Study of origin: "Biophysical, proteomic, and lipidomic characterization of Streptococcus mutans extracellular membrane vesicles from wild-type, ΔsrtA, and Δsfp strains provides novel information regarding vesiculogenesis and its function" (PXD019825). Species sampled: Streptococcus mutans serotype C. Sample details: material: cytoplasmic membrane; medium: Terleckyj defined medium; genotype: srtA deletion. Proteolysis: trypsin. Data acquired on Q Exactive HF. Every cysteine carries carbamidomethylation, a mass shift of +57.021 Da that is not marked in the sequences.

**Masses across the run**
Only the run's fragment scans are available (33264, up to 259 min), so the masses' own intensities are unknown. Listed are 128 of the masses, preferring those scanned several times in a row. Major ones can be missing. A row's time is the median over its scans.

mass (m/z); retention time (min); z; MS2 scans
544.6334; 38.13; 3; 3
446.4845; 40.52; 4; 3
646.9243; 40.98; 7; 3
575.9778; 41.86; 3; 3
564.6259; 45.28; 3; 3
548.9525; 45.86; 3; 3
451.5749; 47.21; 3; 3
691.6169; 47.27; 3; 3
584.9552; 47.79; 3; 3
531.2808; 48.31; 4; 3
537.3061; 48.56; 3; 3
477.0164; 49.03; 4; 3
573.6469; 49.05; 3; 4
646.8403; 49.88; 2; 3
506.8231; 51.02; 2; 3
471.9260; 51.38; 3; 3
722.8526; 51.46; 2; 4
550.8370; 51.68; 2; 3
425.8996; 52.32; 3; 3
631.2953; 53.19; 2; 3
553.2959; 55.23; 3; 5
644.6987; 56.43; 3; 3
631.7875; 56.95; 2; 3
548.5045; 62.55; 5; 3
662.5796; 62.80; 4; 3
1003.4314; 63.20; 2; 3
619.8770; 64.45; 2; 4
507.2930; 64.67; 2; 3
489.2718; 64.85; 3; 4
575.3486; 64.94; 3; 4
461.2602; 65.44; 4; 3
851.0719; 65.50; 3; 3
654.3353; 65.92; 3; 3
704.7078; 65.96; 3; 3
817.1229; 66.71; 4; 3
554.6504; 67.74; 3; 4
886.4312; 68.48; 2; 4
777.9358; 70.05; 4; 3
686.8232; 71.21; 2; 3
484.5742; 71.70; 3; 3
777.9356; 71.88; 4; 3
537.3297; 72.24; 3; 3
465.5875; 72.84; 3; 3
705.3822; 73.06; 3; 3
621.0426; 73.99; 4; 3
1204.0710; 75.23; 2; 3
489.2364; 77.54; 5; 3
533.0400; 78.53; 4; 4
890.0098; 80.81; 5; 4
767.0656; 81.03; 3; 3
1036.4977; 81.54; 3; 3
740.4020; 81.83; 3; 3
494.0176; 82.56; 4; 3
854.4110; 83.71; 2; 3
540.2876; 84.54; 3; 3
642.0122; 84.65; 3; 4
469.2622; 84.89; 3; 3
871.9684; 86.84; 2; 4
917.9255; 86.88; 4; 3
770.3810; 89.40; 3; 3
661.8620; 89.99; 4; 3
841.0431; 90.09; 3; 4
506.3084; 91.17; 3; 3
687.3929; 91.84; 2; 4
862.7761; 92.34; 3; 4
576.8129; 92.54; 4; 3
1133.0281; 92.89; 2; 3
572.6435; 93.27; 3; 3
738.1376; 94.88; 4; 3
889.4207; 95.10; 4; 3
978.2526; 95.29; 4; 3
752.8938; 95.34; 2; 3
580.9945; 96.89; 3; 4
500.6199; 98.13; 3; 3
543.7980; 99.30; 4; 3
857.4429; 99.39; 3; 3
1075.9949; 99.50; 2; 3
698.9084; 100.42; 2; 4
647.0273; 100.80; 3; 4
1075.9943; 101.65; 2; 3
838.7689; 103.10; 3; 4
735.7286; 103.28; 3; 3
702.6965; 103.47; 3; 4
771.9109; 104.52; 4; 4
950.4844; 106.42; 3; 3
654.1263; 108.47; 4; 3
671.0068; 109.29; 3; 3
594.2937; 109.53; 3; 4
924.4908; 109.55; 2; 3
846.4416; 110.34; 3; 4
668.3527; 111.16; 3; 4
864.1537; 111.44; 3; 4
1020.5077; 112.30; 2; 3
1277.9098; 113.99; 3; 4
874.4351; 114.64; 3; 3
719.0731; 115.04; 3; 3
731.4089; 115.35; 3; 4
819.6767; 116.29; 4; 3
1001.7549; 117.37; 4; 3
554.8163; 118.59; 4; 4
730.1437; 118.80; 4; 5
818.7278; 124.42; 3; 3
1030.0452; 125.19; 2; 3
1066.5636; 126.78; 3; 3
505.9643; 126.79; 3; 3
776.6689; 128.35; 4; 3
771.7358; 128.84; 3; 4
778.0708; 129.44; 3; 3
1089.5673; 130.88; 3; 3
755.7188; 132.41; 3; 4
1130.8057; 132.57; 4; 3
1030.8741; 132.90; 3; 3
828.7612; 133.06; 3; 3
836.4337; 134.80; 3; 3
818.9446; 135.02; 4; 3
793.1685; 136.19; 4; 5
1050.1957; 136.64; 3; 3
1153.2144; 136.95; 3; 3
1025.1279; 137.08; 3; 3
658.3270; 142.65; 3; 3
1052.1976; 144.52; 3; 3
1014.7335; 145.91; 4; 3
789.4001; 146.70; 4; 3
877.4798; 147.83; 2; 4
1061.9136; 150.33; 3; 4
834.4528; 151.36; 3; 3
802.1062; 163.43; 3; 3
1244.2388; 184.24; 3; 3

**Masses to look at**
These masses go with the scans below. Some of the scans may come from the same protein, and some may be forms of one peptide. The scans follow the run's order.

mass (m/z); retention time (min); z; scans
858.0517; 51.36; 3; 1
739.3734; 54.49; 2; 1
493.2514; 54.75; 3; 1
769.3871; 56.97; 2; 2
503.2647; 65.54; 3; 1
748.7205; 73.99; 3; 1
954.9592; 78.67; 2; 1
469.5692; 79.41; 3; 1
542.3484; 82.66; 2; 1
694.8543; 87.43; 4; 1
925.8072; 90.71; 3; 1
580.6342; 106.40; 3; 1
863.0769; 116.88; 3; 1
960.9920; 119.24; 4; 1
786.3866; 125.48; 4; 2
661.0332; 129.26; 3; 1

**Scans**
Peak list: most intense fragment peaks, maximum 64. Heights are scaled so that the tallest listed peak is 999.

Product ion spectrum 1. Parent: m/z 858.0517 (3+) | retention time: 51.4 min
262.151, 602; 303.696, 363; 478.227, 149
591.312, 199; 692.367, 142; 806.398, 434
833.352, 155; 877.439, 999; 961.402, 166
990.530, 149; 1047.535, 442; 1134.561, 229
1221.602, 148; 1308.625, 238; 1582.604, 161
Peak annotations:
262.151	y2
478.227	y4
591.312	y5
692.367	y6
806.398	y7
877.439	y8
990.530	y9
1047.535	y10
1134.561	y11
1221.602	y12
1308.625	y13
833.352	b7
961.402	b8
1582.604	b15
Assignment: GREDDLM[+15.9949]QSSESSSGIANTITDSR
Certainty: 99%
Protein: Lysozyme family protein (IGS65_002845, A0AAX1K456)

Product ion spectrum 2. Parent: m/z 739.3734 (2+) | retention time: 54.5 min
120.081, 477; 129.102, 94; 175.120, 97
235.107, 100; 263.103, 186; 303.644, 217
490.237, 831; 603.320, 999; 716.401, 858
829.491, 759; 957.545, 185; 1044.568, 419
Peak annotations:
175.120	y1
490.237	y5
603.320	y6
716.401	y7
829.491	y8
957.545	y9
1044.568	y10
263.103	b2
235.107	a2
120.081	F immonium
Assignment: FDGNSQLLLSNGGR
Certainty: 99%
Protein: Phosphoribosylamine--glycine ligase (purD, A0AAX1K244)

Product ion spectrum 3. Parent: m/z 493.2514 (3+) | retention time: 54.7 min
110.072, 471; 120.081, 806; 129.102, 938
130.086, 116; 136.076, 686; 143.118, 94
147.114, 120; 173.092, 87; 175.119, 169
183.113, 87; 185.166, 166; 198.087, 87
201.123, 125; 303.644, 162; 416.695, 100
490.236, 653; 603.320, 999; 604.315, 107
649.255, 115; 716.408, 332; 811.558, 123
The same neutral mass as scan 2, in a different charge state and at about the same time. Recurring here: that scan's y1, y5, y6 and y7.
Peak annotations:
175.119	y1
490.236	y5
603.320	y6
716.408	y7
649.255	b6
183.113	LS-H2O internal
201.123	LS internal
120.081	F immonium
Assignment: FDGNSQLLLSNGGR
Certainty: 90%
Protein: Phosphoribosylamine--glycine ligase (purD, A0AAX1K244)

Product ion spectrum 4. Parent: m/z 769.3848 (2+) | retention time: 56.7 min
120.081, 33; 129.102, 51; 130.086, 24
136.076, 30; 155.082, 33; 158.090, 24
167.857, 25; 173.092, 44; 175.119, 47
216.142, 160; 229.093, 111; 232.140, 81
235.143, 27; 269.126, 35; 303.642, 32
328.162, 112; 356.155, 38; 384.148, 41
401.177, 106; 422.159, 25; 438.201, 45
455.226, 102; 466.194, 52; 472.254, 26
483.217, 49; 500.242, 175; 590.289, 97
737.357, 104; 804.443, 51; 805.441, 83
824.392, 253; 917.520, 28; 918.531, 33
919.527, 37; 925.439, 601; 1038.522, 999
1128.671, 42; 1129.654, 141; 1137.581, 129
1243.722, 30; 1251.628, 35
Peak annotations:
175.119	y1
232.140	y2
590.289	y5
737.357	y6
824.392	y7
925.439	y8
1038.522	y9
1137.581	y10
1251.628	y11
173.092	b2
401.177	b4
500.242	b5
158.090	y1-NH3
155.082	b2-H2O
269.126	b3-H2O
384.148	b4-NH3
483.217	b5-NH3
472.254	a5
229.093	NN internal
328.162	NNV internal
120.081	F immonium
Assignment: ATNNVITSFTQEGR
Certainty: 99%
Protein: Polysaccharide deacetylase family protein (IGS65_003395, A0AAX1K4G2)

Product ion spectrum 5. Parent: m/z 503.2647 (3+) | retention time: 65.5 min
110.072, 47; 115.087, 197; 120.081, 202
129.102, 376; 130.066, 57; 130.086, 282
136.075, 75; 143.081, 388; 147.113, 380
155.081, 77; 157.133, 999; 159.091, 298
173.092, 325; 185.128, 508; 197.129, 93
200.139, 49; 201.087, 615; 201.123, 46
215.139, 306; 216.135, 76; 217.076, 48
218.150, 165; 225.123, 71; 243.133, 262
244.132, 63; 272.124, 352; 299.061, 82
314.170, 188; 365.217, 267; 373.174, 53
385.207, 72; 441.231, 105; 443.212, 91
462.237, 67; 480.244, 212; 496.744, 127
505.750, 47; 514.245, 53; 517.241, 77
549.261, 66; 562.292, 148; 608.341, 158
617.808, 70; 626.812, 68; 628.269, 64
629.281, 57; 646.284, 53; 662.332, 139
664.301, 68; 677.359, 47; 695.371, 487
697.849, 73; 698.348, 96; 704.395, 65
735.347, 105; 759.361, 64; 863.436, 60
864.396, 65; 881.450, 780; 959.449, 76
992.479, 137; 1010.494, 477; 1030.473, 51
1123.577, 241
Peak annotations:
147.113	y1
218.150	y2
365.217	y3
480.244	y4
608.341	y5
695.371	y6
881.450	y7
441.231	y7²⁺
1010.494	y8
505.750	y8²⁺
1123.577	y9
562.292	y9²⁺
626.812	y10²⁺
662.332	y11²⁺
697.849	y12²⁺
185.128	b2
385.207	b4
129.102	y1-H2O
130.086	y1-NH3
200.139	y2-H2O
201.123	y2-NH3
462.237	y4-H2O
677.359	y6-H2O
863.436	y7-H2O
992.479	y8-H2O
496.744	y8-H2O²⁺
617.808	y10-H2O²⁺
157.133	a2
115.087	AA-CO internal
143.081	AA internal
173.092	AE-CO internal
201.087	AE internal
215.139	EL-CO internal
216.135	SK internal
225.123	EL-H2O internal
243.133	EL internal
272.124	AAE internal
314.170	AEL internal
443.212	AELE internal
517.241	WSKD internal
120.081	F immonium
159.091	W immonium
698.348	y12²⁺ 13C
Assignment: LAAELEWSKDFAK
Certainty: 99%
Protein: Phosphoribosylamine--glycine ligase (purD, A0AAX1K244)

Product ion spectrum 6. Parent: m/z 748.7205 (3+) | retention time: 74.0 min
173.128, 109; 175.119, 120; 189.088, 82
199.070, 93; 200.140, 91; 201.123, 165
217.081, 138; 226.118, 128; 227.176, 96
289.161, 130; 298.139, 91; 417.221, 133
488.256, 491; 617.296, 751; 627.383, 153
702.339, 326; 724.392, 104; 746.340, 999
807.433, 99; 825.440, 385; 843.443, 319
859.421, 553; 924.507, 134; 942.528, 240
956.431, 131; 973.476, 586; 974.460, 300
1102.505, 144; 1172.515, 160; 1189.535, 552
Peak annotations:
175.119	y1
289.161	y2
417.221	y3
488.256	y4
617.296	y5
746.340	y6
859.421	y7
973.476	y8
1102.505	y9
1189.535	y10
217.081	b2
843.443	b8
942.528	b9
956.431	y8-NH3
1172.515	y10-NH3
199.070	b2-H2O
298.139	b3-H2O
724.392	b7-H2O
825.440	b8-H2O
924.507	b9-H2O
189.088	a2
173.128	TV-CO internal
201.123	TV internal
Assignment: ESVKQGITVLSENLEEAQNR
Certainty: 99%
Protein: Lysozyme family protein (IGS65_002845, A0AAX1K456)

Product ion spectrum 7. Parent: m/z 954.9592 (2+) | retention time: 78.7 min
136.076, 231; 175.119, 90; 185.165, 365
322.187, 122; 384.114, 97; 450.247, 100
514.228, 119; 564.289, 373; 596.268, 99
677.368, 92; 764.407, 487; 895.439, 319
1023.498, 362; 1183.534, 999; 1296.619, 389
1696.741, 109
Peak annotations:
175.119	y1
322.187	y2
450.247	y3
564.289	y4
677.368	y5
764.407	y6
895.439	y7
1023.498	y8
1183.534	y9
1296.619	y10
1696.741	y14
596.268	b6-NH3
185.165	a2
Assignment: IVDGNNLCQMSLNQFR
Certainty: 99%
Protein: Trk system potassium uptake protein TrkA (trkA, Q8DSR3)

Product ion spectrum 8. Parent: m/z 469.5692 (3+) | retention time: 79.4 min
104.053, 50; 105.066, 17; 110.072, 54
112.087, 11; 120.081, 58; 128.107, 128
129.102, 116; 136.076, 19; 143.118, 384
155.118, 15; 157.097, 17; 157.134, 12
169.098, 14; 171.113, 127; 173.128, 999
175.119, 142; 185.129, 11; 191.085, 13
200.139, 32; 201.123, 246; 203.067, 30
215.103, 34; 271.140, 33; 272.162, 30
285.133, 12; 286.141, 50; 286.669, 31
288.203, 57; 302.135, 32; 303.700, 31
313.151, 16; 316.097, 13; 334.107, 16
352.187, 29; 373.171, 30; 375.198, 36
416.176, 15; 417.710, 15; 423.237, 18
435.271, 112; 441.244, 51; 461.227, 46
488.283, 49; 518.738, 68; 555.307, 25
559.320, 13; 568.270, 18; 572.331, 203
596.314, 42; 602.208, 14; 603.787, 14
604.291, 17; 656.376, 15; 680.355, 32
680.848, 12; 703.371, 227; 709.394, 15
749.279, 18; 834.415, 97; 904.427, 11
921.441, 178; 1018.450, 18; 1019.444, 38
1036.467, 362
Peak annotations:
175.119	y1
288.203	y2
435.271	y3
572.331	y4
286.669	y4²⁺
703.371	y5
352.187	y5²⁺
834.415	y6
417.710	y6²⁺
921.441	y7
461.227	y7²⁺
1036.467	y8
518.738	y8²⁺
568.270	y9²⁺
603.787	y10²⁺
201.123	b2
272.162	b3
555.307	y4-NH3
904.427	y7-NH3
1018.450	y8-H2O
1019.444	y8-NH3
173.128	a2
143.118	AV-CO internal
157.134	IA-CO internal
171.113	AV internal
185.129	IA internal
203.067	DS internal
215.103	VD internal
285.133	HF internal
286.141	AVD internal
302.135	VDS internal
316.097	DSM-H2O internal
334.107	DSM internal
373.171	AVDS internal
416.176	MHF internal
104.053	M immonium
110.072	H immonium
112.087	R-NH3 immonium
120.081	F immonium
604.291	y10²⁺ 13C
Assignment: SIAVDSMMHFIR
Certainty: 99%
Protein: Trk system potassium uptake protein TrkA (trkA, Q8DSR3)

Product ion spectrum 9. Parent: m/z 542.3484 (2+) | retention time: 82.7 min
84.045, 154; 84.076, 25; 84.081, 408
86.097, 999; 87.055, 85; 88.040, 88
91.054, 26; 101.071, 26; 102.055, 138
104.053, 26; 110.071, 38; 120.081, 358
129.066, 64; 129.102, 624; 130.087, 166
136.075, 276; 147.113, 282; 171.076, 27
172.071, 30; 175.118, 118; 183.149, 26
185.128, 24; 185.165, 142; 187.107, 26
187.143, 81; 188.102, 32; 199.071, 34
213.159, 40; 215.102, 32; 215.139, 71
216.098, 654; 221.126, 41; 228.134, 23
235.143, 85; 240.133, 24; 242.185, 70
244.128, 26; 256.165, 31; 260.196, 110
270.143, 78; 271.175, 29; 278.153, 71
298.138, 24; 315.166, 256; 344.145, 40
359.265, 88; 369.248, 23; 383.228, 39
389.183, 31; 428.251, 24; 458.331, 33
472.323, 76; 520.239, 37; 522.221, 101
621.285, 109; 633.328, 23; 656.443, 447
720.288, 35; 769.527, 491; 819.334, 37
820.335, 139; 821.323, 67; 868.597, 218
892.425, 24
Peak annotations:
175.118	y1
472.323	y4
656.443	y6
769.527	y7
868.597	y8
216.098	b2
315.166	b3
428.251	b4
271.175	y2-NH3
199.071	b2-NH3
298.138	b3-NH3
188.102	a2
185.128	IA internal
185.165	VL-CO internal
213.159	VL internal
256.165	IAA internal
369.248	LIAA internal
86.097	L/I immonium
87.055	N immonium
Assignment: TNVLIAAIIR
Certainty: 99%
Protein: Trk system potassium uptake protein TrkA (trkA, Q8DSR3)

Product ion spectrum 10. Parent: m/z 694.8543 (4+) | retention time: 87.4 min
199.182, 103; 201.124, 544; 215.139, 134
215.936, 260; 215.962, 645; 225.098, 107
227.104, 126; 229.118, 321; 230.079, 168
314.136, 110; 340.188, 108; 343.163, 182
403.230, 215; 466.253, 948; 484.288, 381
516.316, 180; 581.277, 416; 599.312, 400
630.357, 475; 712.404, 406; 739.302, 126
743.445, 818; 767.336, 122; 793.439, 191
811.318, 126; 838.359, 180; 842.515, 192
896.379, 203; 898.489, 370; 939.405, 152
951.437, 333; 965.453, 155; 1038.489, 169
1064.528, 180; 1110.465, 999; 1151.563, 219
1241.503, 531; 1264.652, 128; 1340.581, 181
Peak annotations:
484.288	y4
599.312	y5
712.404	y6
898.489	y8
201.124	b2
939.405	b8
1038.489	b9
1151.563	b10
1264.652	b11
Assignment: SLVEEEHDVILIEENESVLN[+0.9840]HVTK
Certainty: 90%
Protein: Trk system potassium uptake protein TrkA (trkA, Q8DSR3)

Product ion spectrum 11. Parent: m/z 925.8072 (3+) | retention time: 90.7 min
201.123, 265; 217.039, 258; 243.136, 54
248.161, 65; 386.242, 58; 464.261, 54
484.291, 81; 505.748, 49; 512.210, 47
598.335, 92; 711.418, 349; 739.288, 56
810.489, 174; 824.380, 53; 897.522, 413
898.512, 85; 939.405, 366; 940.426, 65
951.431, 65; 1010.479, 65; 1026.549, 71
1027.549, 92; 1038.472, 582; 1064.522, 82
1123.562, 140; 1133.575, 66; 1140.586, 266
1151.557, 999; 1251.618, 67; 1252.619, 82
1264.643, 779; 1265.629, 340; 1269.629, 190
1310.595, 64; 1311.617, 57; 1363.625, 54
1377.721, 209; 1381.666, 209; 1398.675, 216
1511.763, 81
Compared with scan 10, this peptide measures about 0.99 Da lighter. Recurring here: that scan's b2, b8, b9, b10, b11 and y4. Shifted by that mass: that scan's y5 to 598.335, y6 to 711.418.
Peak annotations:
248.161	y2
484.291	y4
598.335	y5
711.418	y6
810.489	y7
897.522	y8
1026.549	y9
1140.586	y10
1269.629	y11
1398.675	y12
1511.763	y13
201.123	b2
824.380	b7
939.405	b8
1038.472	b9
1151.557	b10
1264.643	b11
1377.721	b12
1123.562	y10-NH3
1251.618	y11-H2O
1252.619	y11-NH3
1381.666	y12-NH3
1010.479	a9
243.136	IE internal
464.261	VLNH internal
Assignment: SLVEEEHDVILIEENESVLNHVTK
Certainty: 99%
Protein: Trk system potassium uptake protein TrkA (trkA, Q8DSR3)

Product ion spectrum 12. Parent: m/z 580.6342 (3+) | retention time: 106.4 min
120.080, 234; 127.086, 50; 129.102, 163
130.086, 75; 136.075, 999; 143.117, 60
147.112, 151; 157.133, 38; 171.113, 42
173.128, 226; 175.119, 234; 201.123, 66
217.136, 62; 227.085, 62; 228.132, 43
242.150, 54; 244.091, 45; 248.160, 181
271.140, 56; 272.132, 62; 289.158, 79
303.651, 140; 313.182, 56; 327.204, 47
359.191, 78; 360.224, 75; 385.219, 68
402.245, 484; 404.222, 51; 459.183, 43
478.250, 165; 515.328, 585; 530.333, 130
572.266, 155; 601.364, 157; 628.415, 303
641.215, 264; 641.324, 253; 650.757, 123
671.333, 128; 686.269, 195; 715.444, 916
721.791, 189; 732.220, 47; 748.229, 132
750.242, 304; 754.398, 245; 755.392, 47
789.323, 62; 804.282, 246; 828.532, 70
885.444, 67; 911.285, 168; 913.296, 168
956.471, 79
Peak annotations:
147.112	y1
248.160	y2
478.250	y4
754.398	y6
885.444	y7
956.471	y8
459.183	b4
572.266	b5
671.333	b6
129.102	y1-H2O
130.086	y1-NH3
359.191	y3-H2O
327.204	NLV internal
136.075	Y immonium
Assignment: TNENLVLAMIYTETK
Certainty: 99%
Protein: Lysozyme family protein (IGS65_002845, A0AAX1K456)
Probable second peptide in the scan: M[+15.9949]PCTEDYLSLILNR, charge 3, m/z 580.95; its peaks: y1 175.119, y3 402.245, y4 515.328, y5 628.415, y6 715.444, b6 750.242, y7 828.532

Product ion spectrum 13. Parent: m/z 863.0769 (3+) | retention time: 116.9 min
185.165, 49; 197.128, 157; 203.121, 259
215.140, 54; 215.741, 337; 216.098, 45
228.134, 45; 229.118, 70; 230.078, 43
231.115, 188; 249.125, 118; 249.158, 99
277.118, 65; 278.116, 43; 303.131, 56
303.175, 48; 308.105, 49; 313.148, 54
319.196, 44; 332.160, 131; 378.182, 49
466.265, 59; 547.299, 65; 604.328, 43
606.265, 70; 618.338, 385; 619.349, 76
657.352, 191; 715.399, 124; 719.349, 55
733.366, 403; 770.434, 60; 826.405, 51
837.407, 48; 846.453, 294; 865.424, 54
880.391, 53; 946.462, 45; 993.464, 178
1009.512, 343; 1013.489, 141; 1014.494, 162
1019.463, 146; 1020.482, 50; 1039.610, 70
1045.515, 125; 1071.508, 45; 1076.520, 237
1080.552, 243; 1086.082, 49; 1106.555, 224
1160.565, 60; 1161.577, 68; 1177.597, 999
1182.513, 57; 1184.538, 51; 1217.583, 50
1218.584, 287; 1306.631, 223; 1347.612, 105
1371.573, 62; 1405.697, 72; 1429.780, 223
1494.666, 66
Peak annotations:
303.175	y2
547.299	y4
618.338	y5
733.366	y6
846.453	y7
1009.512	y8
1080.552	y9
1177.597	y10
1306.631	y11
1405.697	y12
308.105	b2
606.265	b5
719.349	b6
1019.463	b10
1182.513	b11
1160.565	y10-NH3
229.118	VE internal
230.078	DGG internal
332.160	PAY internal
1161.577	y10-NH3 13C
Assignment: FCGQLLADGGYVEPAYIDAMIQR
Certainty: 90%
Protein: Mannitol-specific phosphotransferase enzyme IIA component (mtlF, Q02420)
Probable second peptide in the scan: VMFEGFSNFQAFATK, charge 2, m/z 862.41; its peaks: b2 231.115, y3 319.196, b3 378.182, y4 466.265, y11 1217.583

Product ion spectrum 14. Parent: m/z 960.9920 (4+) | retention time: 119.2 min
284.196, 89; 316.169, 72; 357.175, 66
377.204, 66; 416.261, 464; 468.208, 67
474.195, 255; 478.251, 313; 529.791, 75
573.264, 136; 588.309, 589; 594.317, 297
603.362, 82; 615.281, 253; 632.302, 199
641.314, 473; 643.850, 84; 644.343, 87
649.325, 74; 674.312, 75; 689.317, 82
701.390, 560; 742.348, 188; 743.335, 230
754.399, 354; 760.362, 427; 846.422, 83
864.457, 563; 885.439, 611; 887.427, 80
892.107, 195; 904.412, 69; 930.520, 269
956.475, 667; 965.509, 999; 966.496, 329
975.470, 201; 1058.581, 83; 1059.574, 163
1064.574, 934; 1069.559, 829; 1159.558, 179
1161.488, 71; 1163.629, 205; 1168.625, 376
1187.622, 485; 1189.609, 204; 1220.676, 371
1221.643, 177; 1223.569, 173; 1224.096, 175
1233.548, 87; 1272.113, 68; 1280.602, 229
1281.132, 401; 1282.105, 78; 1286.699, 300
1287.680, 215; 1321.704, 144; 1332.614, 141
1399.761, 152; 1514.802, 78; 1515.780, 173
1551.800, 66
Against scan 12, this peptide measures about 2101.06 Da heavier. Recurring here: that scan's y4, y6, y7 and y8.
Peak annotations:
377.204	y3
478.251	y4
641.314	y5
754.399	y6
885.439	y7
956.475	y8
1069.559	y9
1168.625	y10
284.196	b3
603.362	b5
930.520	b8
1058.581	b9
529.791	b9²⁺
1187.622	b10
594.317	b10²⁺
1286.699	b11
643.850	b11²⁺
1514.802	b13
1272.113	b22-NH3²⁺
316.169	LAM internal
357.175	VQE internal
Assignment: VLAYRPMVQEVLDENDTKTNENLVLAMIYTETK
Certainty: 99%
Protein: Lysozyme family protein (IGS65_002845, A0AAX1K456)
Probable second peptide in the scan: QIENFQPNFDVTETGVVTYIGDGIAR, charge 3, m/z 961.81; its peaks: y4 416.261, y6 588.309, b5 632.302, y7 701.390, b6 760.362, y8 864.457, y9 965.509, y10 1064.574, b10 1233.548, y13 1321.704, b11 1332.614, y15 1551.800

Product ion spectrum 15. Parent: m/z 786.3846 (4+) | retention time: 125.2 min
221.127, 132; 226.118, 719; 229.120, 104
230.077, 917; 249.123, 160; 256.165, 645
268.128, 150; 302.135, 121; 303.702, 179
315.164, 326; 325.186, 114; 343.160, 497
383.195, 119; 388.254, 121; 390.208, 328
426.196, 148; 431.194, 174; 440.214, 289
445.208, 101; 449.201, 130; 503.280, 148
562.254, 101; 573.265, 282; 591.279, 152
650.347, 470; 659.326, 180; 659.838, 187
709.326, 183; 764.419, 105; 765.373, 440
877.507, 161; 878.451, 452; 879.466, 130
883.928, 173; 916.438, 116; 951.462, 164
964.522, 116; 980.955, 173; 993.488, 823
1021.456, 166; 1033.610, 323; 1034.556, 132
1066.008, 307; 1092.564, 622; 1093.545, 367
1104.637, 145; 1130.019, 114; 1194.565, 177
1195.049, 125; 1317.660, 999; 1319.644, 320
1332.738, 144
Peak annotations:
390.208	y4
562.254	y6
709.326	y7
951.462	y9
916.438	y17²⁺
980.955	y18²⁺
1066.008	y20²⁺
1194.565	y22²⁺
256.165	b3
1319.644	b25²⁺
Assignment: GVVVAETVEQAVEAAHEMLLDNKFGDSGAR
Certainty: 90%
Protein: Phosphoribosylamine--glycine ligase (purD, A0AAX1K244)

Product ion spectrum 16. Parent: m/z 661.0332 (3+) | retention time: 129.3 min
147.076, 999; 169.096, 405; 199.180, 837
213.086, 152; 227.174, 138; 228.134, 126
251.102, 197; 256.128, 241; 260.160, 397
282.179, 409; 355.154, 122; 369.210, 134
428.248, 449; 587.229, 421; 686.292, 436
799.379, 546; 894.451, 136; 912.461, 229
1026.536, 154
Peak annotations:
147.076	y1
260.160	y2
428.248	y4
227.174	b2
912.461	b9
894.451	b9-H2O
199.180	a2
169.096	PA internal
213.086	PD internal
228.134	IN internal
256.128	SPA internal
282.179	PAI internal
369.210	ISPA internal
587.229	PDTSAD internal
Assignment: ILPDTSADVLINTISPAIQ
Certainty: 90%
Protein: Polysaccharide deacetylase family protein (IGS65_003395, A0AAX1K4G2)

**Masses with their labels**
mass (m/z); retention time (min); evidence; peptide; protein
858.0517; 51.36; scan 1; GREDDLM[+15.9949]QSSESSSGIANTITDSR; Lysozyme family protein (A0AAX1K456)
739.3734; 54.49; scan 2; FDGNSQLLLSNGGR; purD
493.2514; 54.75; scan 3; FDGNSQLLLSNGGR; purD
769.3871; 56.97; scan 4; ATNNVITSFTQEGR; Polysaccharide deacetylase family protein (A0AAX1K4G2)
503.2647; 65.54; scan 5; LAAELEWSKDFAK; purD
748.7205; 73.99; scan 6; ESVKQGITVLSENLEEAQNR; Lysozyme family protein (A0AAX1K456)
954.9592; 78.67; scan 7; IVDGNNLCQMSLNQFR; trkA
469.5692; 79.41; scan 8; SIAVDSMMHFIR; trkA
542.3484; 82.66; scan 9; TNVLIAAIIR; trkA
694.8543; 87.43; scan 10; SLVEEEHDVILIEENESVLN[+0.9840]HVTK; trkA
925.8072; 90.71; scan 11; SLVEEEHDVILIEENESVLNHVTK; trkA
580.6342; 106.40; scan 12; TNENLVLAMIYTETK; Lysozyme family protein (A0AAX1K456)
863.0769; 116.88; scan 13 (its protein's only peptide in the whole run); FCGQLLADGGYVEPAYIDAMIQR; mtlF (rests on one peptide)
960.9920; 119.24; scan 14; VLAYRPMVQEVLDENDTKTNENLVLAMIYTETK; Lysozyme family protein (A0AAX1K456)
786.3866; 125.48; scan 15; GVVVAETVEQAVEAAHEMLLDNKFGDSGAR; purD
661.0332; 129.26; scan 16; ILPDTSADVLINTISPAIQ; Polysaccharide deacetylase family protein (A0AAX1K4G2)

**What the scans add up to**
- Scans 1, 6, 12 and 14: 4 peptides of Lysozyme family protein (IGS65_002845, A0AAX1K456). These scans cover residues 31-107 of its 204 residues.
- Scans 2, 3, 5 and 15: 3 peptides of Phosphoribosylamine--glycine ligase (purD, A0AAX1K244). These scans cover residues 96-108, 153-182 and 365-378 of its 419 residues.
- Scans 4 and 16: 2 peptides of Polysaccharide deacetylase family protein (IGS65_003395, A0AAX1K4G2). These scans cover residues 166-179 and 281-299 of its 299 residues.
- Scans 7, 8, 9, 10 and 11: 4 peptides of Trk system potassium uptake protein TrkA (trkA, Q8DSR3). These scans cover residues 18-41, 157-172, 348-359 and 405-414 of its 451 residues.